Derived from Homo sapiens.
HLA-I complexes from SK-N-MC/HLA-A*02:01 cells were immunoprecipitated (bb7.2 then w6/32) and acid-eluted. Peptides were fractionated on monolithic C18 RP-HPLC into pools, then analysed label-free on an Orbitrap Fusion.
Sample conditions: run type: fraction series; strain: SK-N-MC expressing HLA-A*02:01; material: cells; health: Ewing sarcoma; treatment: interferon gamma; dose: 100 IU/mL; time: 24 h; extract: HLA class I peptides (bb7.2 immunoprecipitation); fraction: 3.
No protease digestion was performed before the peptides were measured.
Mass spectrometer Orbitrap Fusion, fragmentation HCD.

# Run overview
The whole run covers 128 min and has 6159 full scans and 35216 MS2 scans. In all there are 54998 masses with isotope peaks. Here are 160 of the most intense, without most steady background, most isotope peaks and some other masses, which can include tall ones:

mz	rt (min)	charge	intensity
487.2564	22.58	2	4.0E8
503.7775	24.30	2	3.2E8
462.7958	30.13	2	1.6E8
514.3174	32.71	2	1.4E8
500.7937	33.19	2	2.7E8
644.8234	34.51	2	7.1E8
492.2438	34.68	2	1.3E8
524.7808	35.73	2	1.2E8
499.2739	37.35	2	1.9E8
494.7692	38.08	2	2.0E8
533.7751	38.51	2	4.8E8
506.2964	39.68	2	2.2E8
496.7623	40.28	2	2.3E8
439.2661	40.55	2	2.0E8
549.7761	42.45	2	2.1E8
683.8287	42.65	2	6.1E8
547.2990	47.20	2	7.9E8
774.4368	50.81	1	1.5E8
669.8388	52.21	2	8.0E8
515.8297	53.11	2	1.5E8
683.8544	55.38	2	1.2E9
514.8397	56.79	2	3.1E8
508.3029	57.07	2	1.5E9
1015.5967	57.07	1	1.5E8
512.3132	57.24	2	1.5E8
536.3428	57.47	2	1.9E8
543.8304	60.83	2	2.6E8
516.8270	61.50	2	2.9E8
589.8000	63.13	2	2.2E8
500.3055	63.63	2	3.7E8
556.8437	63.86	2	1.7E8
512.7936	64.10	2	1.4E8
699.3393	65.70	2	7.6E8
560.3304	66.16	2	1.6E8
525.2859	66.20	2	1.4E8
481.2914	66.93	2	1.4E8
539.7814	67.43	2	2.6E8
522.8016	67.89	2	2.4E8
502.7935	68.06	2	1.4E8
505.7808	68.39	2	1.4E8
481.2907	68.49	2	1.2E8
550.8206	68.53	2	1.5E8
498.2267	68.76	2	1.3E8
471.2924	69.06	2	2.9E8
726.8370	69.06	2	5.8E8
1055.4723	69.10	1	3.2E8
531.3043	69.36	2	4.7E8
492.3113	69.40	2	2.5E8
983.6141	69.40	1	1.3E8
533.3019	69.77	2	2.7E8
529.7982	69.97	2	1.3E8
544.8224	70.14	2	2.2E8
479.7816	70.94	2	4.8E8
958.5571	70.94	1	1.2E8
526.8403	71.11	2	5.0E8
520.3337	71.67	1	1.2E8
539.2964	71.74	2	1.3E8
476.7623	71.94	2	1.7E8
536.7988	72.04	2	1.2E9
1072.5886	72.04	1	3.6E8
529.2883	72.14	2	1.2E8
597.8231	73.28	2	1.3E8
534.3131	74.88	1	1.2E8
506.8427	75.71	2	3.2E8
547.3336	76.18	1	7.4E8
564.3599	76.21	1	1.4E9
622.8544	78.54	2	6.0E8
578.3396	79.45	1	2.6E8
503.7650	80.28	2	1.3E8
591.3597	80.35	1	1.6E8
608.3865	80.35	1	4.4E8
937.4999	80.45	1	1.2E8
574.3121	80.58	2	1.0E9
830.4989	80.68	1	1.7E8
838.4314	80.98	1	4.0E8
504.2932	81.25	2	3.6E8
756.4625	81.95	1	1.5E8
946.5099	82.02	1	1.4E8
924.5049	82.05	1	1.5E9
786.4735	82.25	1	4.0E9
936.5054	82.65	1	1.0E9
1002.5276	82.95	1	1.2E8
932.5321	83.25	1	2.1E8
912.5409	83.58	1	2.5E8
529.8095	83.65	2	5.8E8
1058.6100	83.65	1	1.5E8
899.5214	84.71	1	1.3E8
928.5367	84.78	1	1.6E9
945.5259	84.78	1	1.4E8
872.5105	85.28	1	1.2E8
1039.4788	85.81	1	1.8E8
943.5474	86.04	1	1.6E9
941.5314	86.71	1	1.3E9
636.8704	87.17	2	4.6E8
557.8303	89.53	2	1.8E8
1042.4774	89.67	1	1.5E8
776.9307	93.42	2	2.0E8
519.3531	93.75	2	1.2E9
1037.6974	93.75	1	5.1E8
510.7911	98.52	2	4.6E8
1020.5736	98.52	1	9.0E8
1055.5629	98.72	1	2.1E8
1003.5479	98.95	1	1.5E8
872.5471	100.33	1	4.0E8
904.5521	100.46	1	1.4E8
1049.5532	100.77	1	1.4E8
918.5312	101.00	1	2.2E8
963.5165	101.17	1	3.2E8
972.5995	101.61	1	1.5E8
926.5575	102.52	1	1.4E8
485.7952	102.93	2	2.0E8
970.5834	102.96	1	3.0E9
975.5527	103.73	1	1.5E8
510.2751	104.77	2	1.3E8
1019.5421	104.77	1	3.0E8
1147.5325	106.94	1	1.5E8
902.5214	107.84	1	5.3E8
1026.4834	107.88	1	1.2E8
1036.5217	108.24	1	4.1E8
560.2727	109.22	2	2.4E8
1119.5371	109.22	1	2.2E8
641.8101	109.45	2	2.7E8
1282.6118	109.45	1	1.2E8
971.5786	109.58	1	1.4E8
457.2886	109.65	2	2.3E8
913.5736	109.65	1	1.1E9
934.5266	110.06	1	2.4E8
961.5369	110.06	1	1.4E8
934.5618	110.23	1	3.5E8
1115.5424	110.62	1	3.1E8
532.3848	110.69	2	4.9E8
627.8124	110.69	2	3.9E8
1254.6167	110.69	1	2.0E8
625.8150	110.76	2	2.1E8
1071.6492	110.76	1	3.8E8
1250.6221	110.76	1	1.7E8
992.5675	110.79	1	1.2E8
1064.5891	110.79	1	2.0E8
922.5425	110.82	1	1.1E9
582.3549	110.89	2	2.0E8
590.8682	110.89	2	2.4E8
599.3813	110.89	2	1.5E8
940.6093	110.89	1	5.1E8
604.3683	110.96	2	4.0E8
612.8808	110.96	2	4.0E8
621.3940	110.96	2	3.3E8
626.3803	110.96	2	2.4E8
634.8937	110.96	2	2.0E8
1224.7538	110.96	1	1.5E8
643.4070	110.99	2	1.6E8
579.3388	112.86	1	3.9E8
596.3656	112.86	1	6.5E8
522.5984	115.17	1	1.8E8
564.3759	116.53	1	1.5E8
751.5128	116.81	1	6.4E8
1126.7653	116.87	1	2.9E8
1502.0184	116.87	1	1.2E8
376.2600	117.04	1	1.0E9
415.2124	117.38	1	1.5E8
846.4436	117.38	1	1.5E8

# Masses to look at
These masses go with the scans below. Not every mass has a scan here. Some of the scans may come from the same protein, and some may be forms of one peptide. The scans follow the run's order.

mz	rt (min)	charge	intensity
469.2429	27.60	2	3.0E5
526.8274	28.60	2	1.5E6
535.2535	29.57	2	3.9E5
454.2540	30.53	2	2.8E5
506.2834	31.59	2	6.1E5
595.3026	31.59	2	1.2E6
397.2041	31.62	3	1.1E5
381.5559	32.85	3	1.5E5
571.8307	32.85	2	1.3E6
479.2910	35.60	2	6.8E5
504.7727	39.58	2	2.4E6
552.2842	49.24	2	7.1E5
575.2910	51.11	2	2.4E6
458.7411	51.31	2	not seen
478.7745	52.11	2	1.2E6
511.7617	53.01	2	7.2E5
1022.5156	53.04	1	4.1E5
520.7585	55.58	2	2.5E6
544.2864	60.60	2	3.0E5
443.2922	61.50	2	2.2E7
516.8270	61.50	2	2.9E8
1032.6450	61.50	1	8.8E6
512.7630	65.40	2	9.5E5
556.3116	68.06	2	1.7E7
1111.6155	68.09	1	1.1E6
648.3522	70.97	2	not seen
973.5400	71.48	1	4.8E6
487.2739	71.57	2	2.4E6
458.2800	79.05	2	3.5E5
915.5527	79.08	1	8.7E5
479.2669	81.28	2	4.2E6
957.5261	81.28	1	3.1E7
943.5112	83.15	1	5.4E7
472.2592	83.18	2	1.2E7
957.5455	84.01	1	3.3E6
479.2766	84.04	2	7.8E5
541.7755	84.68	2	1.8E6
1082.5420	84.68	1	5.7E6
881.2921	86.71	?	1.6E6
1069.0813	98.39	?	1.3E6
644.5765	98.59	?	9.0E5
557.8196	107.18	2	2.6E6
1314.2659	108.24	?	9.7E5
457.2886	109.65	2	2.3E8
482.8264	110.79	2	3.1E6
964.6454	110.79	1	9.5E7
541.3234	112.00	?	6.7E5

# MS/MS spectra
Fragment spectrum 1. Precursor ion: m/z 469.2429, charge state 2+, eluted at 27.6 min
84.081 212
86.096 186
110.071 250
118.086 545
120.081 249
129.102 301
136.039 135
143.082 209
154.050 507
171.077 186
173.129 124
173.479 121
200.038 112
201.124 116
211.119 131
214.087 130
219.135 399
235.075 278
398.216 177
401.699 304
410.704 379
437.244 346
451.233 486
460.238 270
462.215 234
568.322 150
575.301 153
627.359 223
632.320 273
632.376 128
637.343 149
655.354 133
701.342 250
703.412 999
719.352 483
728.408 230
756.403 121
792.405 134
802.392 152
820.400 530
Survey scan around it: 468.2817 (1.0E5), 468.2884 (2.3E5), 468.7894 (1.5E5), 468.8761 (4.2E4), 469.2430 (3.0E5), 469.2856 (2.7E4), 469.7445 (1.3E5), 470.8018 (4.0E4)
ID: SM(ox)ARIGSTV
P(correct): 99%
From: Lysosomal dipeptide transporter MFSD1 (MFSD1, Q9H3U5)
Peak assignments:
* 86.096 = immonium L/I
* 118.086 = y1
* 171.077 = b2-CH4SO
* 201.124 = y2-H2O
* 219.135 = y2
* 235.075 = b2
* 398.216 = b4-CH4SO
* 401.699 = b8-H2O^2
* 410.704 = b8^2
* 437.244 = precursor-CH4SO^2
* 460.238 = precursor-H2O^2
* 462.215 = b4
* 568.322 = b6-CH4SO
* 575.301 = b5
* 632.320 = b6
* 632.376 = y6
* 655.354 = b7-CH4SO
* 701.342 = b7-H2O
* 703.412 = y7
* 719.352 = b7
* 756.403 = b8-CH4SO
* 792.405 = a8
* 802.392 = b8-H2O
* 820.400 = b8

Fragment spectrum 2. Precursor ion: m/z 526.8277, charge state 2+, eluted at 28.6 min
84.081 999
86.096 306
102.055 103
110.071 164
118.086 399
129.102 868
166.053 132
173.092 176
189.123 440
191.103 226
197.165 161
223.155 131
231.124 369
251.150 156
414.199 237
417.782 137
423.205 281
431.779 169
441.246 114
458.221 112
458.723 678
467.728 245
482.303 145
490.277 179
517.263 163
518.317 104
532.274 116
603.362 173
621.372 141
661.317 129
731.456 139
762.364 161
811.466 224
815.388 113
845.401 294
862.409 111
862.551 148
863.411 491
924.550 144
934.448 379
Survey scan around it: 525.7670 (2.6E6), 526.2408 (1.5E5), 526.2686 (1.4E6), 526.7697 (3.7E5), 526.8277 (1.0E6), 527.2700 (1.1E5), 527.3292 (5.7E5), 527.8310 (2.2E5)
ID: KLLEKHITA
P(correct): 99%
From: Inositol 1,4,5-trisphosphate-gated calcium channel ITPR1 (ITPR1, Q14643) (or a close relative)
Peak assignments:
* 84.081 = immonium K-NH3
* 86.096 = immonium L/I
* 102.055 = immonium E
* 110.071 = immonium H
* 173.092 = y2-H2O
* 191.103 = y2
* 431.779 = b7^2
* 441.246 = y4
* 482.303 = b8^2
* 518.317 = precursor-NH3^2
* 731.456 = b6-H2O
* 811.466 = y7
* 862.551 = b7
* 924.550 = y8

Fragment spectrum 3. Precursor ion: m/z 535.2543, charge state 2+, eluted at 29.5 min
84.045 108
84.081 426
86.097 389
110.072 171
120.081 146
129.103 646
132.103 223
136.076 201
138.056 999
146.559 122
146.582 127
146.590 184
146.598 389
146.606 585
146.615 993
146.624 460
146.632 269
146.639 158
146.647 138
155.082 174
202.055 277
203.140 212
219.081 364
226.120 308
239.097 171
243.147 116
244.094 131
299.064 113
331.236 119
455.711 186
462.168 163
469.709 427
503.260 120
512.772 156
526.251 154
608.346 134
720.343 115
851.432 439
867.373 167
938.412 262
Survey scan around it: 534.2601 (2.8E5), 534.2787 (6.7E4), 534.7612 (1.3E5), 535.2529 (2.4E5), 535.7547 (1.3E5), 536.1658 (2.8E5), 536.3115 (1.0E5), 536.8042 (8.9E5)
ID: AM(ox)NEYNKAL
P(correct): 99%
From: Tetratricopeptide repeat protein 14 (TTC14, Q96N46)
Peak assignments:
* 84.045 = immonium E-H2O
* 84.081 = immonium K-NH3
* 86.097 = immonium L/I
* 132.103 = y1
* 136.076 = immonium Y
* 155.082 = b2-CH4SO
* 203.140 = y2
* 219.081 = b2
* 331.236 = y3
* 462.168 = b4
* 469.709 = b8^2
* 503.260 = precursor-CH4SO^2
* 526.251 = precursor-H2O^2
* 608.346 = y5
* 851.432 = y7
* 867.373 = b7
* 938.412 = b8

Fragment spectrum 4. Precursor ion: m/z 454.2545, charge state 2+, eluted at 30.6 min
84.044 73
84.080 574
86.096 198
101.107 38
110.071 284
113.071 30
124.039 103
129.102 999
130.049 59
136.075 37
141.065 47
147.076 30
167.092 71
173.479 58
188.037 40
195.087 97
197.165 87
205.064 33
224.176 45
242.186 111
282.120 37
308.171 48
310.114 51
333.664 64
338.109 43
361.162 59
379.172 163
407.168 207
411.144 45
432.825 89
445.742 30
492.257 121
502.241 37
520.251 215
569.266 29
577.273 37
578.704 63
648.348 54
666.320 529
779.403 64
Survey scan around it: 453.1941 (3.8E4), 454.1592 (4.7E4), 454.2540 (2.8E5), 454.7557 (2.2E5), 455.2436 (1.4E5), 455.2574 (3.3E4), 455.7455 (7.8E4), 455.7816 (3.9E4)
ID: KLPDGHLGA
P(correct): 99%
From: Activity-dependent neuroprotector homeobox protein 2 (ADNP2, Q6IQ32)
Peak assignments:
* 84.080 = immonium K-NH3
* 86.096 = immonium L/I
* 101.107 = a1
* 110.071 = immonium H
* 147.076 = y2
* 224.176 = b2-H2O
* 242.186 = b2
* 308.171 = int GHL
* 310.114 = int DGH
* 333.664 = y7^2
* 407.168 = int PDGH
* 445.742 = precursor-NH3^2
* 520.251 = int PDGHL
* 569.266 = y6
* 577.273 = int PDGHLG
* 648.348 = b6
* 666.320 = y7
* 779.403 = y8

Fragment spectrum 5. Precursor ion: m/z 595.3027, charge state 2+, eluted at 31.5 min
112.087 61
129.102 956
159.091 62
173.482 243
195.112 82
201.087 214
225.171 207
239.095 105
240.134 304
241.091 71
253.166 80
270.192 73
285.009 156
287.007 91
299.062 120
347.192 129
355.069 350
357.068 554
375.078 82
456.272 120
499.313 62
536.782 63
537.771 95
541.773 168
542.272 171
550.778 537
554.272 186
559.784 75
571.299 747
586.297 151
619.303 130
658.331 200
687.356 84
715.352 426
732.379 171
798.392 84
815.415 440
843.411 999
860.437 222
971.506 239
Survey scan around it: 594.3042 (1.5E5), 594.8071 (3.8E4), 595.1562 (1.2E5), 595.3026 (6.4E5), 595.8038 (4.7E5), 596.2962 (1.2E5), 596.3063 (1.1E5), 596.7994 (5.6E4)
ID: RLWDSGQKEA
P(correct): 99%
From: Nucleus accumbens-associated protein 1 (NACC1, Q96RE7)
Peak assignments:
* 112.087 = immonium R-NH3
* 159.091 = immonium W
* 201.087 = y2-H2O
* 253.166 = b2-NH3
* 270.192 = b2
* 347.192 = y3
* 456.272 = b3
* 541.773 = b9-H2O^2
* 542.272 = b9-H2O^2+i
* 550.778 = b9^2
* 554.272 = b4-NH3
* 571.299 = b4
* 586.297 = precursor-H2O^2
* 619.303 = y6
* 658.331 = b5
* 687.356 = a6
* 715.352 = b6
* 815.415 = a7
* 843.411 = b7
* 971.506 = b8

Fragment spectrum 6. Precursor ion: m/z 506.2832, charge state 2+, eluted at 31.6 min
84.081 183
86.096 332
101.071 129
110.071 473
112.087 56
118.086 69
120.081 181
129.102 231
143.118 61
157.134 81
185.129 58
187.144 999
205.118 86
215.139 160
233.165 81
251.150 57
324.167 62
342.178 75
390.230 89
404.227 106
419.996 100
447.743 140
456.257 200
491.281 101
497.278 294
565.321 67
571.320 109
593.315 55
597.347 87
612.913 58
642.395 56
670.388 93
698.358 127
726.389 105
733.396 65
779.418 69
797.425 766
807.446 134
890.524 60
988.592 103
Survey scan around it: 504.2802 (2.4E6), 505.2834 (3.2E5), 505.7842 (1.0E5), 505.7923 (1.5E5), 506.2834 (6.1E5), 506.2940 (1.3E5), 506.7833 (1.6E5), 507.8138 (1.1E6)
ID: TLAERVHSV
P(correct): 99%
From: Ankyrin repeat and BTB/POZ domain-containing protein 2 (ABTB2, Q8N961)
Peak assignments:
* 86.096 = immonium L/I
* 110.071 = immonium H
* 112.087 = immonium R-NH3
* 118.086 = y1
* 157.134 = int LA-CO
* 185.129 = int LA
* 187.144 = a2
* 205.118 = y2
* 215.139 = b2
* 324.167 = y3-H2O
* 342.178 = y3
* 404.227 = b7^2
* 447.743 = b8^2
* 456.257 = int AERV
* 497.278 = precursor-H2O^2
* 571.320 = b5
* 597.347 = y5
* 642.395 = a6
* 670.388 = b6
* 726.389 = y6
* 779.418 = y7-H2O
* 797.425 = y7
* 807.446 = b7

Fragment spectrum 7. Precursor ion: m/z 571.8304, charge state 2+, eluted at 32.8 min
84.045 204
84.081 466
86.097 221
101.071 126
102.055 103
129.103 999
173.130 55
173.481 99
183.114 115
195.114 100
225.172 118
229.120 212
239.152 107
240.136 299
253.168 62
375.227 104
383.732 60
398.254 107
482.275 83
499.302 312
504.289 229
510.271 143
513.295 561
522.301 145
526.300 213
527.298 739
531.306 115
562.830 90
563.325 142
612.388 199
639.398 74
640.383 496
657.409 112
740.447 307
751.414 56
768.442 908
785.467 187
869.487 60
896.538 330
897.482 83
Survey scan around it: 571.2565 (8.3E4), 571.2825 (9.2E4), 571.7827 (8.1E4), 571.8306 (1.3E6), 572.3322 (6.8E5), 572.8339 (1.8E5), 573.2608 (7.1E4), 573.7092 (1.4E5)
ID: RLQEIQKEV
P(correct): 99%
From: BAG family molecular chaperone regulator 5 (BAG5, Q9UL15)
Peak assignments:
* 84.045 = immonium E-H2O
* 84.081 = immonium K-NH3
* 86.097 = immonium L/I
* 101.071 = immonium Q
* 102.055 = immonium E
* 229.120 = y2-H2O
* 253.168 = b2-NH3
* 375.227 = y3
* 398.254 = b3
* 499.302 = a4
* 504.289 = b8-H2O^2
* 510.271 = b4-NH3
* 513.295 = b8^2
* 527.298 = b4
* 562.830 = precursor-H2O^2
* 563.325 = precursor-NH3^2
* 612.388 = a5
* 640.383 = b5
* 740.447 = a6
* 751.414 = b6-NH3
* 768.442 = b6
* 896.538 = b7

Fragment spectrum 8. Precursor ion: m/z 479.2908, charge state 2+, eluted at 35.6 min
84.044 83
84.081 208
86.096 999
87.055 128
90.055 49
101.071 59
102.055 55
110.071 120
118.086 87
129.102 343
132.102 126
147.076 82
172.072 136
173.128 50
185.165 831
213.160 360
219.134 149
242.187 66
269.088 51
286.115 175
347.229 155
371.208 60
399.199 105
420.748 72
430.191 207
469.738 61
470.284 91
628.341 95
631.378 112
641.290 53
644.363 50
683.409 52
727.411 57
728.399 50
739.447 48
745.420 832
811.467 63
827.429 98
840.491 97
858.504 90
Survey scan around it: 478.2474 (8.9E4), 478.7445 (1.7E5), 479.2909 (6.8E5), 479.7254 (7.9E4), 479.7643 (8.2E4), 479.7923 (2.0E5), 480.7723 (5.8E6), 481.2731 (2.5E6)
ID: VINGNIKTV
P(correct): 99%
From: Eukaryotic translation initiation factor 3 subunit G (EIF3G, O75821)
Peak assignments:
* 84.081 = immonium K-NH3
* 86.096 = immonium L/I
* 87.055 = immonium N
* 118.086 = y1
* 172.072 = int NG
* 185.165 = a2
* 213.160 = b2
* 219.134 = y2
* 242.187 = int IK
* 286.115 = int NGN
* 347.229 = y3
* 399.199 = int INGN
* 420.748 = b8^2
* 470.284 = precursor-H2O^2
* 631.378 = y6
* 727.411 = y7-H2O
* 728.399 = y7-NH3
* 739.447 = b7
* 745.420 = y7
* 840.491 = b8
* 858.504 = y8

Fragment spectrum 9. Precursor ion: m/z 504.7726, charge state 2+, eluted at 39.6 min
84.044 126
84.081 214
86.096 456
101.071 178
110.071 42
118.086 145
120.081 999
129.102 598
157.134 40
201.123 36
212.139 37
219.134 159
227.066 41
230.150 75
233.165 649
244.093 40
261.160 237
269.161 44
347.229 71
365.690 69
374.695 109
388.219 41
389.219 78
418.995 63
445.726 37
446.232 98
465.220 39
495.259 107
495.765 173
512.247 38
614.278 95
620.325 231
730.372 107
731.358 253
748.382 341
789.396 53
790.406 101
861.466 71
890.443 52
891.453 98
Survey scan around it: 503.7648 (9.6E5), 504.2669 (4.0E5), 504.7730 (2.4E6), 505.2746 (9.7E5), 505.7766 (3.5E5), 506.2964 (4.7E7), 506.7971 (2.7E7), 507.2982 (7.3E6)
ID: FLQDGTKTV
P(correct): 99%
From: Integrin alpha-V (ITGAV, P06756)
Peak assignments:
* 84.044 = immonium Q-NH3
* 84.081 = immonium K-NH3
* 86.096 = immonium L/I
* 101.071 = immonium Q
* 118.086 = y1
* 120.081 = immonium F
* 201.123 = y2-H2O
* 212.139 = int TK-H2O
* 219.134 = y2
* 230.150 = int TK
* 233.165 = a2
* 244.093 = int QD
* 261.160 = b2
* 347.229 = y3
* 365.690 = y7-H2O^2
* 374.695 = y7^2
* 388.219 = int GTKT
* 389.219 = b3
* 446.232 = b8^2
* 495.765 = precursor-H2O^2
* 620.325 = y6
* 730.372 = y7-H2O
* 731.358 = y7-NH3
* 748.382 = y7
* 790.406 = b7
* 861.466 = y8
* 891.453 = b8

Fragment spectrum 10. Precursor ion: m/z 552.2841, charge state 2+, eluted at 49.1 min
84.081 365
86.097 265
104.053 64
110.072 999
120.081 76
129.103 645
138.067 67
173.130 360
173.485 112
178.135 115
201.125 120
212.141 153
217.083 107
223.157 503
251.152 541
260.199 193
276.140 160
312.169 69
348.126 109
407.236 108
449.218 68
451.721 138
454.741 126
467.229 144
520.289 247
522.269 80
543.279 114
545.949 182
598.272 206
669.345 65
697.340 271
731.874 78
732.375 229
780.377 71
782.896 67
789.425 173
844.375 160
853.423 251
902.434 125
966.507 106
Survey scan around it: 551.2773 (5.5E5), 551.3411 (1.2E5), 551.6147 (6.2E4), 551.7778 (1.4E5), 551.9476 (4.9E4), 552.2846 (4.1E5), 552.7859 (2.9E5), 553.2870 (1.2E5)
ID: HLSEMVM(ox)KL
P(correct): 99%
From: Centrosomal protein of 63 kDa (CEP63, Q96MT8)
Peak assignments:
* 84.081 = immonium K-NH3
* 86.097 = immonium L/I
* 104.053 = immonium M
* 110.072 = immonium H
* 173.130 = int LS-CO
* 201.125 = int LS
* 217.083 = int SE
* 223.157 = a2
* 251.152 = b2
* 260.199 = y2
* 276.140 = int M(ox)K
* 348.126 = int SEM
* 407.236 = y3
* 449.218 = b4-H2O
* 467.229 = b4
* 520.289 = precursor-CH4SO^2
* 543.279 = precursor-H2O^2
* 598.272 = b5
* 669.345 = a6
* 697.340 = b6
* 780.377 = b7-CH4SO
* 789.425 = y7-CH4SO
* 844.375 = b7
* 853.423 = y7
* 966.507 = y8

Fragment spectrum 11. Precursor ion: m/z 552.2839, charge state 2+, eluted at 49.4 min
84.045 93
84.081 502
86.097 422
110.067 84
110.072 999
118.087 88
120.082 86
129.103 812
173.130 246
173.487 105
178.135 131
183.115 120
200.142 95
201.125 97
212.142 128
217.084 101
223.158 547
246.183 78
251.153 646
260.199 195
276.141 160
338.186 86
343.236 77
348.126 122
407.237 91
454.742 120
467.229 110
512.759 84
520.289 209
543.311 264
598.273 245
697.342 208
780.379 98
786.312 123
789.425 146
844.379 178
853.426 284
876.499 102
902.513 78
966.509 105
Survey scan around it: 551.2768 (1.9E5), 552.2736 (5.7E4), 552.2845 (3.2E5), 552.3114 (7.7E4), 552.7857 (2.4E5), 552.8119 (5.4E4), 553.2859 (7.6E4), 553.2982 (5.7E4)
Same precursor as scan 10 and at about the same time. Shared peaks include scan 10's b4, b5, b6, b7, y2, y3, y7 and y8.
ID: HLSEMVM(ox)KL
P(correct): 99%
From: Centrosomal protein of 63 kDa (CEP63, Q96MT8)
Peak assignments:
* 84.045 = immonium E-H2O
* 84.081 = immonium K-NH3
* 86.097 = immonium L/I
* 110.072 = immonium H
* 173.130 = int LS-CO
* 183.115 = int LS-H2O
* 201.125 = int LS
* 217.084 = int SE
* 223.158 = a2
* 251.153 = b2
* 260.199 = y2
* 276.141 = int M(ox)K
* 338.186 = b3
* 343.236 = y3-CH4SO
* 348.126 = int SEM
* 407.237 = y3
* 467.229 = b4
* 520.289 = precursor-CH4SO^2
* 598.273 = b5
* 697.342 = b6
* 780.379 = b7-CH4SO
* 789.425 = y7-CH4SO
* 844.379 = b7
* 853.426 = y7
* 902.513 = y8-CH4SO
* 966.509 = y8

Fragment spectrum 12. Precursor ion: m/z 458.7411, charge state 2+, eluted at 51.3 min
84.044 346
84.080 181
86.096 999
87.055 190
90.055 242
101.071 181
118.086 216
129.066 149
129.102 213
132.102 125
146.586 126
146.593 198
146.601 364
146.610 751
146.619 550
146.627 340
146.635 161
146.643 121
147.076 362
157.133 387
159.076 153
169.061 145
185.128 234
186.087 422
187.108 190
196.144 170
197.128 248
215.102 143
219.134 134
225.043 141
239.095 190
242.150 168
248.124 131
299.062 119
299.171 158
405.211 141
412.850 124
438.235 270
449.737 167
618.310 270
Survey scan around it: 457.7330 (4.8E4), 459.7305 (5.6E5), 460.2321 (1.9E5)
ID: QLVDVNTGA
P(correct): 70%
Runners-up: something unlisted (prob. 30%)
From: Dolichyl-diphosphooligosaccharide--protein glycosyltransferase subunit 2 (RPN2, P04844), if the peptide is right
Peak assignments:
* 84.044 = immonium Q-NH3
* 86.096 = immonium L/I
* 87.055 = immonium N
* 90.055 = y1
* 101.071 = a1
* 129.066 = y2-H2O
* 147.076 = y2
* 242.150 = b2
* 248.124 = y3
* 438.235 = b4-H2O
* 449.737 = precursor-H2O^2

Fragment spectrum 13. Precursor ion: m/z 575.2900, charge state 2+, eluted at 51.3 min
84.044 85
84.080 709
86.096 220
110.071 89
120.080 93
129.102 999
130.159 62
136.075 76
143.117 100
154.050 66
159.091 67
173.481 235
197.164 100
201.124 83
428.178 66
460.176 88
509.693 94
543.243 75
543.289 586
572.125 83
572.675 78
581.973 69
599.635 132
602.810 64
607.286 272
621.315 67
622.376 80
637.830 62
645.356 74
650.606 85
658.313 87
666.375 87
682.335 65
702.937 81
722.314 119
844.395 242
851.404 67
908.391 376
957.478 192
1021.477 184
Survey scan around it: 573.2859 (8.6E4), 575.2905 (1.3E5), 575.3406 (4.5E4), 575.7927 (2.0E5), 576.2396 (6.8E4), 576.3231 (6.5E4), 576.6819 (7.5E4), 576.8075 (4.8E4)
ID: no reliable match
Some peaks fit a peptide that may have been co-isolated: KLWDIRDGM(ox), charge 2, m/z 575.29; its peaks: b4 543.289, y5 607.286, y6 722.314, y7 908.391, y8 1021.477

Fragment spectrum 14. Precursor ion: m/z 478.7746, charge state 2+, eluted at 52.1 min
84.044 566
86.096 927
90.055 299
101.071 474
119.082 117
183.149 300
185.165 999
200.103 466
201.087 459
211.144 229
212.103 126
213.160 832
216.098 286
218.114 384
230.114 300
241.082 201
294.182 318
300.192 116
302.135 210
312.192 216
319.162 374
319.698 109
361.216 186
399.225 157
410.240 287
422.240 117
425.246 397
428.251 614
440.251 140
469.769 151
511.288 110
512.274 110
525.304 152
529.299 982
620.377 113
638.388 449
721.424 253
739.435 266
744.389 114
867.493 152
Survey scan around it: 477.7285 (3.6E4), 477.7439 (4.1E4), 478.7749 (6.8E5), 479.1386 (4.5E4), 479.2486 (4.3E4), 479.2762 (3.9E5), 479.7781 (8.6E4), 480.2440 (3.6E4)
ID: VLSQPLTQA
P(correct): 99%
From: Dolichyl-diphosphooligosaccharide--protein glycosyltransferase subunit 2 (RPN2, P04844)
Peak assignments:
* 84.044 = immonium Q-NH3
* 86.096 = immonium L/I
* 90.055 = y1
* 101.071 = immonium Q
* 183.149 = int PL-CO
* 185.165 = a2
* 200.103 = y2-H2O
* 201.087 = y2-NH3
* 211.144 = int PL
* 212.103 = int TQ-H2O
* 213.160 = b2
* 216.098 = int SQ
* 218.114 = y2
* 230.114 = int TQ
* 294.182 = int PLT-H2O
* 300.192 = b3
* 302.135 = y3-NH3
* 312.192 = int PLT
* 319.162 = y3
* 410.240 = b4-H2O
* 428.251 = b4
* 440.251 = int QPLT
* 469.769 = precursor-H2O^2
* 511.288 = y5-H2O
* 512.274 = y5-NH3
* 525.304 = b5
* 529.299 = y5
* 620.377 = b6-H2O
* 638.388 = b6
* 721.424 = b7-H2O
* 739.435 = b7
* 744.389 = y7
* 867.493 = b8

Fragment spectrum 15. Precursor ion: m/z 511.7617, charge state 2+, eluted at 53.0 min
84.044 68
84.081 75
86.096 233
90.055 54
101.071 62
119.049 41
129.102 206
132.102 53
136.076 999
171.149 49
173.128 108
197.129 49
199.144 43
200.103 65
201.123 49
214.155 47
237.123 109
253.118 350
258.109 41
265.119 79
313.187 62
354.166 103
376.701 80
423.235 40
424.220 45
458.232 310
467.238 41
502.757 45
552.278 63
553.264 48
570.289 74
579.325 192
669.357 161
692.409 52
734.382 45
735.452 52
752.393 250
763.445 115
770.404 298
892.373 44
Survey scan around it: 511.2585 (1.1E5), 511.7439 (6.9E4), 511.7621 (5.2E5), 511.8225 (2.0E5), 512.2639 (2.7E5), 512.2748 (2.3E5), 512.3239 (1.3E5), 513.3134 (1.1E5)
ID: QLAQEVTYA
P(correct): 99%
From: Vitamin K-dependent gamma-carboxylase (GGCX, P38435)
Peak assignments:
* 84.044 = immonium E-H2O
* 86.096 = immonium L/I
* 90.055 = y1
* 101.071 = a1
* 136.076 = immonium Y
* 173.128 = int VT-CO
* 200.103 = int AQ
* 201.123 = int VT
* 214.155 = a2
* 237.123 = int TY-CO
* 253.118 = y2
* 258.109 = int QE
* 265.119 = int TY
* 313.187 = b3
* 354.166 = y3
* 423.235 = b4-H2O
* 424.220 = b4-NH3
* 502.757 = precursor-H2O^2
* 552.278 = b5-H2O
* 553.264 = b5-NH3
* 570.289 = b5
* 669.357 = b6
* 752.393 = b7-H2O
* 770.404 = b7

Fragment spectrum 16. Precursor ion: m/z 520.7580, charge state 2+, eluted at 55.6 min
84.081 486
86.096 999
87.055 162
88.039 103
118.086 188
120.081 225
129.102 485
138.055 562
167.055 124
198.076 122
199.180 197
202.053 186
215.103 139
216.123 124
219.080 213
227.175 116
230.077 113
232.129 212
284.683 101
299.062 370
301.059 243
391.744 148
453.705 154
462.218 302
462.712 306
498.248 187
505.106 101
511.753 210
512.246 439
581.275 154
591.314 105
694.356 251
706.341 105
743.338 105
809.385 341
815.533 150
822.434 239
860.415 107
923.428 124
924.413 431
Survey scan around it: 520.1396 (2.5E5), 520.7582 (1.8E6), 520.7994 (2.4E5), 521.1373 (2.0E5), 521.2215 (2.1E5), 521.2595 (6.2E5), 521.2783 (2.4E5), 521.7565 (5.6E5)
ID: AM(ox)KSFLDNV
P(correct): 99%
From: Trinucleotide repeat-containing gene 6A protein (TNRC6A, Q8NDV7)
Peak assignments:
* 84.081 = immonium K-NH3
* 86.096 = immonium L/I
* 87.055 = immonium N
* 88.039 = immonium D
* 118.086 = y1
* 120.081 = immonium F
* 215.103 = y2-NH3
* 219.080 = b2
* 230.077 = int DN
* 232.129 = y2
* 453.705 = b8-NH3^2
* 462.218 = b8^2
* 511.753 = precursor-H2O^2
* 512.246 = precursor-NH3^2
* 581.275 = b5
* 694.356 = b6
* 809.385 = b7
* 822.434 = y7
* 923.428 = b8

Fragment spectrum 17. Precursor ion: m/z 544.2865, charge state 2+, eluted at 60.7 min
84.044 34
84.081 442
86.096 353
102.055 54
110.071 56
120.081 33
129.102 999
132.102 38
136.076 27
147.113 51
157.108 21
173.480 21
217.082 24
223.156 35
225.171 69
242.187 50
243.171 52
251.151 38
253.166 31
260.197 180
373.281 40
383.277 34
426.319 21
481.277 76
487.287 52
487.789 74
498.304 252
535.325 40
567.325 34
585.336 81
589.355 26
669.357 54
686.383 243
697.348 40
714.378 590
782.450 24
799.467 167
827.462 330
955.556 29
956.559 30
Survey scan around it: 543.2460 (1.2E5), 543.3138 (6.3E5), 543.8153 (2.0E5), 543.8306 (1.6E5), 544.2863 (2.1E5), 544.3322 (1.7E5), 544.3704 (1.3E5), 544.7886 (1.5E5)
ID: NGPPHSHTLK
P(correct): 85%
Runners-up: HLSEMVMKL (prob. 10%)
The evidence is split between these peptides.
Peak assignments under the best match:
* 84.081 = immonium K-NH3
* 86.096 = immonium L/I
* 110.071 = immonium H
* 129.102 = y1-H2O
* 147.113 = y1
* 242.187 = y2-H2O
* 243.171 = y2-NH3
* 260.197 = y2
* 481.277 = y4-NH3
* 498.304 = y4
* 567.325 = y5-H2O
* 585.336 = y5
Looks chimeric with: RLLDSEIKI, charge 2, m/z 543.83; its peaks: y1 132.102, y3 373.281, b3 383.277, y5 589.355, b6 714.378, b7 827.462, b8 955.556

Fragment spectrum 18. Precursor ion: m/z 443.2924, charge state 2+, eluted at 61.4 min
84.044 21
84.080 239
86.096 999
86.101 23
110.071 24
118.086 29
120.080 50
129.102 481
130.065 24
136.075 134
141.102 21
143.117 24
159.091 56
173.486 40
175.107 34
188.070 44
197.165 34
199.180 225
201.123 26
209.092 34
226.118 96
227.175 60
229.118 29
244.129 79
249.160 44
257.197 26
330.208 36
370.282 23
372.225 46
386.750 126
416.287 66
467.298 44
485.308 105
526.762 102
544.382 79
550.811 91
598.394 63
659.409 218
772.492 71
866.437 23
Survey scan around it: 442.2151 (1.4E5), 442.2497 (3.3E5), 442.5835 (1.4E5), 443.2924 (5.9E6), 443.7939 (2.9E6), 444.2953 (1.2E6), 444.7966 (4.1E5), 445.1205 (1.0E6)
ID: LLDKKIGV
P(correct): 99%
From: T-complex protein 1 subunit beta (CCT2, P78371)
Peak assignments:
* 84.080 = immonium K-NH3
* 86.096 = immonium L/I
* 118.086 = y1
* 175.107 = y2
* 199.180 = a2
* 201.123 = int LD-CO
* 227.175 = b2
* 229.118 = int LD
* 244.129 = int DK
* 257.197 = int KK
* 330.208 = y6^2
* 370.282 = int KKI
* 372.225 = int DKK
* 386.750 = y7^2
* 416.287 = y4
* 485.308 = int LDKK
* 544.382 = y5
* 598.394 = b5
* 659.409 = y6
* 772.492 = y7

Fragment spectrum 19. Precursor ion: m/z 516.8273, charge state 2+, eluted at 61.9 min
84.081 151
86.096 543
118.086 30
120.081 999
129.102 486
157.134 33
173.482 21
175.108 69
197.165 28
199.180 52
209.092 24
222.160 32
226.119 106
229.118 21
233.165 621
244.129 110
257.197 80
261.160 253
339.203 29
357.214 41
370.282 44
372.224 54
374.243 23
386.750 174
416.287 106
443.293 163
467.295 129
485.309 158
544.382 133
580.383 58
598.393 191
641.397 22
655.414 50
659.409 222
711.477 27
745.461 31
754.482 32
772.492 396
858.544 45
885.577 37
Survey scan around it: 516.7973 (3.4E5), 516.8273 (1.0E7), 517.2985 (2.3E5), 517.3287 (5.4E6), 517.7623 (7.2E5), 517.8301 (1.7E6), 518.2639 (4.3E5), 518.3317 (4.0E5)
Against scan 18, the neutral mass is about 147.07 Da heavier. Shared peaks include scan 18's y1, y2, y4, y5, y6, y7 and y7^2. Moved by the same mass: that scan's b2 to 374.243 (b3 here), b5 to 745.461 (b6 here).
ID: FLLDKKIGV
P(correct): 99%
From: T-complex protein 1 subunit beta (CCT2, P78371)
Peak assignments:
* 84.081 = immonium K-NH3
* 86.096 = immonium L/I
* 118.086 = y1
* 120.081 = immonium F
* 175.108 = y2
* 229.118 = int LD
* 233.165 = a2
* 244.129 = int DK
* 257.197 = int KK
* 261.160 = b2
* 357.214 = int LDK
* 370.282 = int KKI
* 372.224 = int DKK
* 374.243 = b3
* 386.750 = y7^2
* 416.287 = y4
* 443.293 = y8^2
* 485.309 = int LDKK
* 544.382 = y5
* 641.397 = y6-H2O
* 659.409 = y6
* 745.461 = b6
* 754.482 = y7-H2O
* 772.492 = y7
* 858.544 = b7
* 885.577 = y8

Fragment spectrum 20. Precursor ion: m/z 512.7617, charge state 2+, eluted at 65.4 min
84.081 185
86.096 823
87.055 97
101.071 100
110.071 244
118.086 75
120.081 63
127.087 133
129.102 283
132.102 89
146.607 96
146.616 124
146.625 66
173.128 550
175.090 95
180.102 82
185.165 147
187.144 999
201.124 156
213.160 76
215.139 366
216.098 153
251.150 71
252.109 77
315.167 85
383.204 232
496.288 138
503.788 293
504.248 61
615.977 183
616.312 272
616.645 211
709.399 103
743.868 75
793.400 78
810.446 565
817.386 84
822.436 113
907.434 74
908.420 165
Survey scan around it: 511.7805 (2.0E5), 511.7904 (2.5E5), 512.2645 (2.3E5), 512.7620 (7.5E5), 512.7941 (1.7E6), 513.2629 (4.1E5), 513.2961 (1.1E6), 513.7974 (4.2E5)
Against scan 16, this peptide measures about 15.99 Da lighter. Shared peaks include scan 16's y1 and y7. Moved by the same mass: scan 16's b7 to 793.400, b8 to 907.434.
ID: AMKSFLDNV
P(correct): 90%
From: Trinucleotide repeat-containing gene 6A protein (TNRC6A, Q8NDV7)
Peak assignments:
* 84.081 = immonium K-NH3
* 86.096 = immonium L/I
* 87.055 = immonium N
* 118.086 = y1
* 120.081 = immonium F
* 175.090 = a2
* 504.248 = precursor-NH3^2
* 793.400 = b7
* 822.436 = y7
* 907.434 = b8
Looks chimeric with: TLTNVIHNL, charge 2, m/z 512.79; its peaks: y1 132.102, b2 215.139, y3 383.204, y4 496.288, y6 709.399, y7 810.446

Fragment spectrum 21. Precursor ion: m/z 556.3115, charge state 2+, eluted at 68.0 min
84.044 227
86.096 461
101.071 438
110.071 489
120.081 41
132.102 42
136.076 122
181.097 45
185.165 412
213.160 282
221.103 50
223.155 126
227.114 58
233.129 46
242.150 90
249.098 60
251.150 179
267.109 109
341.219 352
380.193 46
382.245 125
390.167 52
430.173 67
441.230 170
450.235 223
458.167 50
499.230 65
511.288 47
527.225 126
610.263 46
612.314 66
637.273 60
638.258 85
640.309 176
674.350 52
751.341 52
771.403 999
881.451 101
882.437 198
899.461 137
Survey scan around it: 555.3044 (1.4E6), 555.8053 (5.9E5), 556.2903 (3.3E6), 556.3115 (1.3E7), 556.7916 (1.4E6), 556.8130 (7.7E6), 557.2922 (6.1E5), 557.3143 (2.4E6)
ID: VLQPYEHLI
P(correct): 99%
From: Ankyrin repeat and BTB/POZ domain-containing protein 2 (ABTB2, Q8N961)
Peak assignments:
* 84.044 = immonium E-H2O
* 86.096 = immonium L/I
* 101.071 = immonium Q
* 110.071 = immonium H
* 132.102 = y1
* 136.076 = immonium Y
* 185.165 = a2
* 213.160 = b2
* 223.155 = int HL-CO
* 242.150 = int LQ
* 249.098 = int EH-H2O
* 251.150 = int HL
* 267.109 = int EH
* 341.219 = b3
* 380.193 = int EHL
* 382.245 = y3
* 390.167 = int PYE
* 430.173 = int YEH
* 441.230 = y7-H2O^2
* 450.235 = y7^2
* 511.288 = y4
* 527.225 = int PYEH
* 640.309 = int PYEHL
* 674.350 = y5
* 771.403 = y6
* 881.451 = y7-H2O
* 882.437 = y7-NH3
* 899.461 = y7

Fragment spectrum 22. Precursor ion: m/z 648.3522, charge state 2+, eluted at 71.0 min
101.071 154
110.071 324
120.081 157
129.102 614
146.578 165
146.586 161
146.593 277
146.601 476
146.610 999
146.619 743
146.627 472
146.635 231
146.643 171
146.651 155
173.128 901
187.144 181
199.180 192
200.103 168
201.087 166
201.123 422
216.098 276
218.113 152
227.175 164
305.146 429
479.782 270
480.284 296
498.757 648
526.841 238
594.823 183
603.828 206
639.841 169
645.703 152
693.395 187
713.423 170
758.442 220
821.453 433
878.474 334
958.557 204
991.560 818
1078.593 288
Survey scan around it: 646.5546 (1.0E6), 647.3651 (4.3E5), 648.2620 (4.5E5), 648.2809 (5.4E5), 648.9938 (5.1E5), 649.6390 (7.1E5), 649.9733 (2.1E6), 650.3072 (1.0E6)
ID: SLIEHLQGLSQA
P(correct): 99%
From: Cation channel sperm-associated protein 2 (CATSPER2, Q96P56)
Peak assignments:
* 101.071 = immonium Q
* 110.071 = immonium H
* 173.128 = a2
* 200.103 = y2-H2O
* 201.087 = y2-NH3
* 201.123 = b2
* 218.113 = y2
* 305.146 = y3
* 594.823 = b11-H2O^2
* 603.828 = b11^2
* 639.841 = precursor-NH3^2
* 693.395 = b6
* 821.453 = b7
* 878.474 = b8
* 991.560 = b9
* 1078.593 = b10

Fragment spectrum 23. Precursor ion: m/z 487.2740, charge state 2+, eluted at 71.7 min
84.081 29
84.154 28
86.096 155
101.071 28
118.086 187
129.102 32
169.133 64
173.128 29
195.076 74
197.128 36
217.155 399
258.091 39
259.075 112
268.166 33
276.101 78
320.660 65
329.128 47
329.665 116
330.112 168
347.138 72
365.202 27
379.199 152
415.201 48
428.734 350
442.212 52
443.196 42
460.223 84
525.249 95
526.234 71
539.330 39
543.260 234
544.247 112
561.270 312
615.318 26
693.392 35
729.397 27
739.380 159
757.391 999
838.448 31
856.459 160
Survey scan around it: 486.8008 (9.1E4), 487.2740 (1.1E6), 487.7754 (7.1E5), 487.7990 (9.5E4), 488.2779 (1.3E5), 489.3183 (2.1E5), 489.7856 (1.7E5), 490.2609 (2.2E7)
ID: QM(ox)ALTPVVV
P(correct): 99%
From: Cyclin-dependent kinase 4 (CDK4, P11802)
Peak assignments:
* 86.096 = immonium L/I
* 101.071 = a1
* 118.086 = y1
* 169.133 = int PV-CO
* 197.128 = int PV
* 217.155 = y2
* 258.091 = b2-H2O
* 259.075 = b2-NH3
* 276.101 = b2
* 329.128 = b3-H2O
* 330.112 = b3-NH3
* 347.138 = b3
* 442.212 = b4-H2O
* 443.196 = b4-NH3
* 460.223 = b4
* 543.260 = b5-H2O
* 544.247 = b5-NH3
* 561.270 = b5
* 693.392 = b7-CH4SO
* 729.397 = a7
* 739.380 = b7-H2O
* 757.391 = b7
* 838.448 = b8-H2O
* 856.459 = b8

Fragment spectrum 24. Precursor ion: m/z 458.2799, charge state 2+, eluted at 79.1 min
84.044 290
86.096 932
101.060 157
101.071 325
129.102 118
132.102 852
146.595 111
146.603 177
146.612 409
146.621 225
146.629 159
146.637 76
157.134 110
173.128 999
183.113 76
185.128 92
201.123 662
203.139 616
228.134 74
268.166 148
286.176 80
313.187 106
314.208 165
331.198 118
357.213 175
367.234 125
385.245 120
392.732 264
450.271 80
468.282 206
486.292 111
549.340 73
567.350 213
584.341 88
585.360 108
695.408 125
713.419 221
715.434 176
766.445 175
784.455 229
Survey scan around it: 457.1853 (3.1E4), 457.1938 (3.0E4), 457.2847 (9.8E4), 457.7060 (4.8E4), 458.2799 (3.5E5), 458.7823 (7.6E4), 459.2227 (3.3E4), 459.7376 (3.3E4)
ID: TVLATVQAL
P(correct): 99%
From: Dolichyl-diphosphooligosaccharide--protein glycosyltransferase subunit 2 (RPN2, P04844)
Peak assignments:
* 84.044 = immonium Q-NH3
* 86.096 = immonium L/I
* 101.071 = immonium Q
* 132.102 = y1
* 173.128 = a2
* 183.113 = b2-H2O
* 185.128 = y2-H2O
* 201.123 = b2
* 203.139 = y2
* 228.134 = int VQ
* 268.166 = int LAT-H2O
* 286.176 = int LAT
* 313.187 = y3-H2O
* 314.208 = b3
* 331.198 = y3
* 367.234 = b4-H2O
* 385.245 = b4
* 468.282 = b5-H2O
* 486.292 = b5
* 567.350 = b6-H2O
* 584.341 = y6-H2O
* 585.360 = b6
* 695.408 = b7-H2O
* 713.419 = b7
* 715.434 = y7
* 766.445 = b8-H2O
* 784.455 = b8

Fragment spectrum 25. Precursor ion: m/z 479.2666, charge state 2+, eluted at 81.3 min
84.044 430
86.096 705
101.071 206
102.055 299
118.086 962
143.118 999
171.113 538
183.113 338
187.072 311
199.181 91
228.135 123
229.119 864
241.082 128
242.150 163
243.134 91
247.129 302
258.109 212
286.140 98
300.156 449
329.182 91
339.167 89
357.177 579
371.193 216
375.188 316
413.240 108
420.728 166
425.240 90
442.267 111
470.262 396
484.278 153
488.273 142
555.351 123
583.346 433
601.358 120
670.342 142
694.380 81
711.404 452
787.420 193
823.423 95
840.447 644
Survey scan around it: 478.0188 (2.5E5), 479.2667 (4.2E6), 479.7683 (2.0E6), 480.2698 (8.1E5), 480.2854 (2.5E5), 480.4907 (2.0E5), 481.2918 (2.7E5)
ID: AVGELLQEV
P(correct): 99%
From: ATP-binding cassette sub-family F member 3 (ABCF3, Q9NUQ8)
Peak assignments:
* 84.044 = immonium E-H2O
* 86.096 = immonium L/I
* 101.071 = immonium Q
* 102.055 = immonium E
* 118.086 = y1
* 143.118 = a2
* 171.113 = b2
* 187.072 = int GE
* 228.135 = b3
* 229.119 = y2-H2O
* 242.150 = int LQ
* 243.134 = int EL
* 247.129 = y2
* 258.109 = int QE
* 286.140 = int VGE
* 300.156 = int GEL
* 329.182 = a4
* 339.167 = b4-H2O
* 357.177 = b4
* 371.193 = int LQE
* 375.188 = y3
* 413.240 = int GELL
* 442.267 = a5
* 470.262 = b5
* 484.278 = int ELLQ
* 488.273 = y4
* 555.351 = a6
* 583.346 = b6
* 601.358 = y5
* 694.380 = b7-NH3
* 711.404 = b7
* 787.420 = y7
* 823.423 = b8-NH3
* 840.447 = b8

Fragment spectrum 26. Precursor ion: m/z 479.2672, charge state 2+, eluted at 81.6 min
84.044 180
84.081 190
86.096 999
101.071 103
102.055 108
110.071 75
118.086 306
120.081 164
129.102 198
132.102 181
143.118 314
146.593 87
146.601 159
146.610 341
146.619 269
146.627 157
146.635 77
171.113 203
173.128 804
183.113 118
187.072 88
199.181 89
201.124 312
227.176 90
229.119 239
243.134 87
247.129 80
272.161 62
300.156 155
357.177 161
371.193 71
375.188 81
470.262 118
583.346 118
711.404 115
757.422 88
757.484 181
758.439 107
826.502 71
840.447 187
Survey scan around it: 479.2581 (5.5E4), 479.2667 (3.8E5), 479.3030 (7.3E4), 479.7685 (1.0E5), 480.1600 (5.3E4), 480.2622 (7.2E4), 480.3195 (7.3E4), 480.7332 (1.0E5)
The same precursor as scan 25 and at about the same time. Recurring here: that scan's b4, b5, b6, b7, b8, y1, y2 and y3.
ID: AVGELLQEV
P(correct): 95%
From: ATP-binding cassette sub-family F member 3 (ABCF3, Q9NUQ8)
Peak assignments:
* 84.044 = immonium E-H2O
* 86.096 = immonium L/I
* 101.071 = immonium Q
* 102.055 = immonium E
* 118.086 = y1
* 143.118 = a2
* 171.113 = b2
* 229.119 = y2-H2O
* 247.129 = y2
* 300.156 = int GEL
* 357.177 = b4
* 371.193 = int LQE
* 375.188 = y3
* 470.262 = b5
* 583.346 = b6
* 711.404 = b7
* 840.447 = b8

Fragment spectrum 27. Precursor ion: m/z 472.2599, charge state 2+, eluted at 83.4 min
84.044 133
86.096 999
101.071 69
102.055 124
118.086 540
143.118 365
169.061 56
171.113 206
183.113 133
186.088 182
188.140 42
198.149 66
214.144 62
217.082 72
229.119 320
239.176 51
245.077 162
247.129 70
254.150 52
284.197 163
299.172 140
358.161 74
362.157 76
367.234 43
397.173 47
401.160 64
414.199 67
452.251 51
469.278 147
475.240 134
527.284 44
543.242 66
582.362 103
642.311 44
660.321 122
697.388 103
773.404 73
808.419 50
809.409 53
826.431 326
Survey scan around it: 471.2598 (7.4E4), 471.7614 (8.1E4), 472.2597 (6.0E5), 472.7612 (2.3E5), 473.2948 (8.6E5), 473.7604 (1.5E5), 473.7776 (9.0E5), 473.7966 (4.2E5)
ID: GLIGQLDEV
P(correct): 99%
From: BAG family molecular chaperone regulator 5 (BAG5, Q9UL15)
Peak assignments:
* 84.044 = immonium E-H2O
* 86.096 = immonium L/I
* 101.071 = immonium Q
* 102.055 = immonium E
* 118.086 = y1
* 143.118 = a2
* 171.113 = b2
* 186.088 = int GQ
* 217.082 = int DE-CO
* 229.119 = y2-H2O
* 245.077 = int DE
* 247.129 = y2
* 284.197 = b3
* 299.172 = int IGQ
* 358.161 = int LDE
* 362.157 = y3
* 414.199 = int GQLD
* 452.251 = b5-NH3
* 469.278 = b5
* 475.240 = y4
* 582.362 = b6
* 642.311 = y6-H2O
* 660.321 = y6
* 697.388 = b7
* 773.404 = y7
* 808.419 = b8-H2O
* 809.409 = b8-NH3
* 826.431 = b8

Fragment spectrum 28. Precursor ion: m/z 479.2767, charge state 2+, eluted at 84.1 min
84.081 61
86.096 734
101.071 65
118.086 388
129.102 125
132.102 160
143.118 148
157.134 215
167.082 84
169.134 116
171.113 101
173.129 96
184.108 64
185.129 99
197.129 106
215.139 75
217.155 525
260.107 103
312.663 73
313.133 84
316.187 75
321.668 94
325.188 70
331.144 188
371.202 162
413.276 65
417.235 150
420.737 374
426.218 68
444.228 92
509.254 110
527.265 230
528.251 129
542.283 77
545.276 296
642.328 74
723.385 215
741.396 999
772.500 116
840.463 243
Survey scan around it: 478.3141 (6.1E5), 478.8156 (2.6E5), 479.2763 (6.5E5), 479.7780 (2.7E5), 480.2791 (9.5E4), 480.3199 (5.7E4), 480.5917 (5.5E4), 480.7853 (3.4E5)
Compared with scan 23, the neutral mass is about 15.99 Da lighter. The peaks in common include scan 23's y1 and y2. Shifted by that mass: that scan's b2 to 260.107, b3 to 331.144, b4 to 444.228, b5 to 545.276, b7 to 741.396.
ID: QMALTPVVV
P(correct): 99%
From: Cyclin-dependent kinase 4 (CDK4, P11802)
Peak assignments:
* 86.096 = immonium L/I
* 101.071 = a1
* 118.086 = y1
* 157.134 = int AL-CO
* 169.134 = int PV-CO
* 185.129 = int AL
* 197.129 = int PV
* 215.139 = int LT
* 217.155 = y2
* 260.107 = b2
* 313.133 = b3-H2O
* 331.144 = b3
* 413.276 = y4
* 426.218 = b4-H2O
* 444.228 = b4
* 527.265 = b5-H2O
* 528.251 = b5-NH3
* 545.276 = b5
* 642.328 = b6
* 723.385 = b7-H2O
* 741.396 = b7
* 840.463 = b8

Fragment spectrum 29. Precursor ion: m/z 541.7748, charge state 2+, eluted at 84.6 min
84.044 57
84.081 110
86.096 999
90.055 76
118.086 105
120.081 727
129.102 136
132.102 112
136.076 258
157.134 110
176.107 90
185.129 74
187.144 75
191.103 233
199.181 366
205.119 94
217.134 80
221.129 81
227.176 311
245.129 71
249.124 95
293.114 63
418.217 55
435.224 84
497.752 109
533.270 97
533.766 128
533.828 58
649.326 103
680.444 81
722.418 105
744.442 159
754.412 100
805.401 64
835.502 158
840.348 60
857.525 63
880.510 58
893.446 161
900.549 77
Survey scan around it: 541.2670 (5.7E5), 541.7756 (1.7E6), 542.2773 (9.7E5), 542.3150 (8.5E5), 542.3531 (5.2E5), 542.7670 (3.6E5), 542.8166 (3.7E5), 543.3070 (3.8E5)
ID: LLYEEPFTA
P(correct): 99%
From: Phosphatidylethanolamine N-methyltransferase (PEMT, Q9UBM1)
Peak assignments:
* 84.044 = immonium E-H2O
* 86.096 = immonium L/I
* 90.055 = y1
* 120.081 = immonium F
* 136.076 = immonium Y
* 191.103 = y2
* 199.181 = a2
* 217.134 = int PF-CO
* 221.129 = int FT-CO
* 227.176 = b2
* 245.129 = int PF
* 249.124 = int FT
* 293.114 = int YE
* 435.224 = y4
* 533.270 = precursor-NH3^2

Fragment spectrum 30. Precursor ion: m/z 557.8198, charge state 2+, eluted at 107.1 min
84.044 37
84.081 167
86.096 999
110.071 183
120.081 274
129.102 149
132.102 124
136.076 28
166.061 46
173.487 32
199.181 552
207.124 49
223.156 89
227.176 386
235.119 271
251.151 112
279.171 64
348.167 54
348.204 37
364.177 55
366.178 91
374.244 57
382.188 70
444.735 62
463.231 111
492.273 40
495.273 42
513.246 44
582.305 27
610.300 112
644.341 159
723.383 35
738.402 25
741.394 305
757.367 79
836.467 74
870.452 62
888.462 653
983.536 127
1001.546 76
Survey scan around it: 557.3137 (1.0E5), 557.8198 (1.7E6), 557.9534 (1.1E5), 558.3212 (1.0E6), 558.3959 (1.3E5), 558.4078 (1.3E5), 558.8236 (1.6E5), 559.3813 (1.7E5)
ID: LLFPHLDFI
P(correct): 99%
From: Activity-dependent neuroprotector homeobox protein 2 (ADNP2, Q6IQ32)
Peak assignments:
* 86.096 = immonium L/I
* 110.071 = immonium H
* 120.081 = immonium F
* 132.102 = y1
* 199.181 = a2
* 207.124 = int PH-CO
* 223.156 = int HL-CO
* 227.176 = b2
* 235.119 = int PH
* 251.151 = int HL
* 279.171 = y2
* 348.204 = int PHL
* 366.178 = int HLD
* 374.244 = b3
* 382.188 = int FPH
* 444.735 = y7^2
* 463.231 = int PHLD
* 492.273 = b8^2
* 495.273 = int LFPH
* 513.246 = int HLDF
* 610.300 = int PHLDF
* 644.341 = y5
* 723.383 = y6-H2O
* 741.394 = y6
* 836.467 = b7
* 870.452 = y7-H2O
* 888.462 = y7
* 983.536 = b8
* 1001.546 = y8

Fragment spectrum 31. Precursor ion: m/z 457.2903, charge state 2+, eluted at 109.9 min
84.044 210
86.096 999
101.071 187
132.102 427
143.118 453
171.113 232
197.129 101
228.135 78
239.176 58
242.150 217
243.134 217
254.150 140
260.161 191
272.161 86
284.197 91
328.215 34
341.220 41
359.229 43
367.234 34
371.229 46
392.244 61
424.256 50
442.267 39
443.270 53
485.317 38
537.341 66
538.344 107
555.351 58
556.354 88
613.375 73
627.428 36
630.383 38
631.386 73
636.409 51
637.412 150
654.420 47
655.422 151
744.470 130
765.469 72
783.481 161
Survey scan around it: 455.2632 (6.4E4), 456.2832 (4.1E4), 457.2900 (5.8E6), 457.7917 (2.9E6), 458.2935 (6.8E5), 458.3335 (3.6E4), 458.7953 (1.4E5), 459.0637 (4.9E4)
ID: GLLGTLVQL
P(correct): 95%
From: Catenin beta-1 (CTNNB1, P35222)
Peak assignments:
* 84.044 = immonium Q-NH3
* 86.096 = immonium L/I
* 101.071 = immonium Q
* 132.102 = y1
* 143.118 = a2
* 171.113 = b2
* 228.135 = int VQ
* 242.150 = y2-H2O
* 243.134 = y2-NH3
* 254.150 = int LGT-H2O
* 260.161 = y2
* 272.161 = int LGT
* 284.197 = b3
* 341.220 = b4
* 359.229 = y3
* 371.229 = int GTLV
* 424.256 = b5-H2O
* 442.267 = b5
* 537.341 = b6-H2O
* 555.351 = b6
* 630.383 = y6
* 636.409 = b7-H2O
* 654.420 = b7

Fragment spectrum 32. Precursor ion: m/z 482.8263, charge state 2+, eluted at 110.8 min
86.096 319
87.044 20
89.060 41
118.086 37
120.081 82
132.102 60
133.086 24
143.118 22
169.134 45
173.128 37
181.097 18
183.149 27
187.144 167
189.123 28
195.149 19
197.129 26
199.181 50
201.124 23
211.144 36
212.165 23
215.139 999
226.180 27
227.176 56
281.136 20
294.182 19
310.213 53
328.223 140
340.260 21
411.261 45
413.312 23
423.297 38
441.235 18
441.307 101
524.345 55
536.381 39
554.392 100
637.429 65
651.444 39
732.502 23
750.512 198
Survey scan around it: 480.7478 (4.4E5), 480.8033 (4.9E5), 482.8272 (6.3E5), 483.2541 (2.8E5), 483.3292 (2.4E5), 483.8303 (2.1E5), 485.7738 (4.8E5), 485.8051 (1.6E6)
ID: LISPLLLPV
P(correct): 99%
From: Dynein heavy chain domain-containing protein 1 (DNHD1, Q96M86)
Peak assignments:
* 86.096 = immonium L/I
* 118.086 = y1
* 173.128 = int IS-CO
* 183.149 = int PL-CO
* 197.129 = y2-H2O
* 199.181 = a2
* 201.124 = int IS
* 211.144 = int PL
* 215.139 = y2
* 227.176 = b2
* 310.213 = y3-H2O
* 328.223 = y3
* 340.260 = int LLL
* 411.261 = b4
* 423.297 = y4-H2O
* 441.307 = y4
* 524.345 = b5
* 554.392 = y5
* 637.429 = b6
* 651.444 = y6
* 732.502 = b7-H2O
* 750.512 = b7

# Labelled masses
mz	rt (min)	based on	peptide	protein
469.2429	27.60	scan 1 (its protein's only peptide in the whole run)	SM(ox)ARIGSTV	MFSD1 (rests on one peptide)
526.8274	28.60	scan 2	KLLEKHITA	ITPR1 (or a close relative)
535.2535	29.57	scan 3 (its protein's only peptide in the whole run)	AM(ox)NEYNKAL	TTC14 (rests on one peptide)
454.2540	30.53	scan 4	KLPDGHLGA	ADNP2
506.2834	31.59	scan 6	TLAERVHSV	ABTB2
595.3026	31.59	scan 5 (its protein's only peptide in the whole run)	RLWDSGQKEA	NACC1 (rests on one peptide)
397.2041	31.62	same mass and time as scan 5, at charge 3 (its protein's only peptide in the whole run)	RLWDSGQKEA	NACC1 (rests on one peptide)
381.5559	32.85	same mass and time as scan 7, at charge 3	RLQEIQKEV	BAG5
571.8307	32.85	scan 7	RLQEIQKEV	BAG5
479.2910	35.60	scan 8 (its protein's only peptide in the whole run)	VINGNIKTV	EIF3G (rests on one peptide)
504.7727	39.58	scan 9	FLQDGTKTV	ITGAV
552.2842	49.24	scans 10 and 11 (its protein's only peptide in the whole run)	HLSEMVM(ox)KL	CEP63 (rests on one peptide)
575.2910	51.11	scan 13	unlabelled	-
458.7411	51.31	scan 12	QLVDVNTGA (uncertain)	RPN2, if the peptide is right
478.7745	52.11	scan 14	VLSQPLTQA	RPN2
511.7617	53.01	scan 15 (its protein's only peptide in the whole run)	QLAQEVTYA	GGCX (rests on one peptide)
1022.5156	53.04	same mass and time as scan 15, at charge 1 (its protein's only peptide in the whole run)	QLAQEVTYA	GGCX (rests on one peptide)
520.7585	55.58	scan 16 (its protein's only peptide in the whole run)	AM(ox)KSFLDNV	TNRC6A (rests on one peptide)
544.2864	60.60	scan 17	NGPPHSHTLK	-
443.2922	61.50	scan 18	LLDKKIGV	CCT2
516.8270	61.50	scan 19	FLLDKKIGV	CCT2
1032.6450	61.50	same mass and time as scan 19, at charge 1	FLLDKKIGV	CCT2
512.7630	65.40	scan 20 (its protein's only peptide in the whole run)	AMKSFLDNV	TNRC6A (rests on one peptide)
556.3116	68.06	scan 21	VLQPYEHLI	ABTB2
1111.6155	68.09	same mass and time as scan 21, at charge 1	VLQPYEHLI	ABTB2
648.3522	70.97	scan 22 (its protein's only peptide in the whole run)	SLIEHLQGLSQA	CATSPER2 (rests on one peptide)
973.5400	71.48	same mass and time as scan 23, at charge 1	QM(ox)ALTPVVV	CDK4
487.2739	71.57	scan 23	QM(ox)ALTPVVV	CDK4
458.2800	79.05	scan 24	TVLATVQAL	RPN2
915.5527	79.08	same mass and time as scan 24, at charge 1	TVLATVQAL	RPN2
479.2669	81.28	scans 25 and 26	AVGELLQEV	ABCF3
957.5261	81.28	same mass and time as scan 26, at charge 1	AVGELLQEV	ABCF3
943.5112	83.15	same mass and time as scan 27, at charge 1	GLIGQLDEV	BAG5
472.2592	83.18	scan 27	GLIGQLDEV	BAG5
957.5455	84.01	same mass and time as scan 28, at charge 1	QMALTPVVV	CDK4
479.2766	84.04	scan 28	QMALTPVVV	CDK4
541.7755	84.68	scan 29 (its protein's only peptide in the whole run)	LLYEEPFTA	PEMT (rests on one peptide)
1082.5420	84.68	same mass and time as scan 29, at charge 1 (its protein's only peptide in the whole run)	LLYEEPFTA	PEMT (rests on one peptide)
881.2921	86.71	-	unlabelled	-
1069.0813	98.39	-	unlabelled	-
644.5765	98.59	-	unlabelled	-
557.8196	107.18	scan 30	LLFPHLDFI	ADNP2
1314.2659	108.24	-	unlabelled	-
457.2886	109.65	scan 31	GLLGTLVQL	CTNNB1
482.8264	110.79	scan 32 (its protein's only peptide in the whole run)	LISPLLLPV	DNHD1 (rests on one peptide)
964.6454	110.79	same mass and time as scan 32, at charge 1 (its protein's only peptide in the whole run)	LISPLLLPV	DNHD1 (rests on one peptide)
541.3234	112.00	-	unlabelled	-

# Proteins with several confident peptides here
- Scans 4 and 30: 2 peptides of Activity-dependent neuroprotector homeobox protein 2 (ADNP2, Q6IQ32). These scans cover residues 818-826 and 979-987 of its 1131 residues.
- Scans 6 and 21: 2 peptides of Ankyrin repeat and BTB/POZ domain-containing protein 2 (ABTB2, Q8N961). These scans cover residues 280-288 and 1011-1019 of its 1025 residues.
- Scans 7 and 27: 2 peptides of BAG family molecular chaperone regulator 5 (BAG5, Q9UL15). These scans cover residues 12-20 and 312-320 of its 447 residues.
- Scans 14 and 24: 2 peptides of Dolichyl-diphosphooligosaccharide--protein glycosyltransferase subunit 2 (RPN2, P04844). These scans cover residues 157-165 and 295-303 of its 631 residues. Scan 12 may belong here too.
- Scans 18 and 19: 2 peptides of T-complex protein 1 subunit beta (CCT2, P78371). These scans cover residues 218-226 of its 535 residues.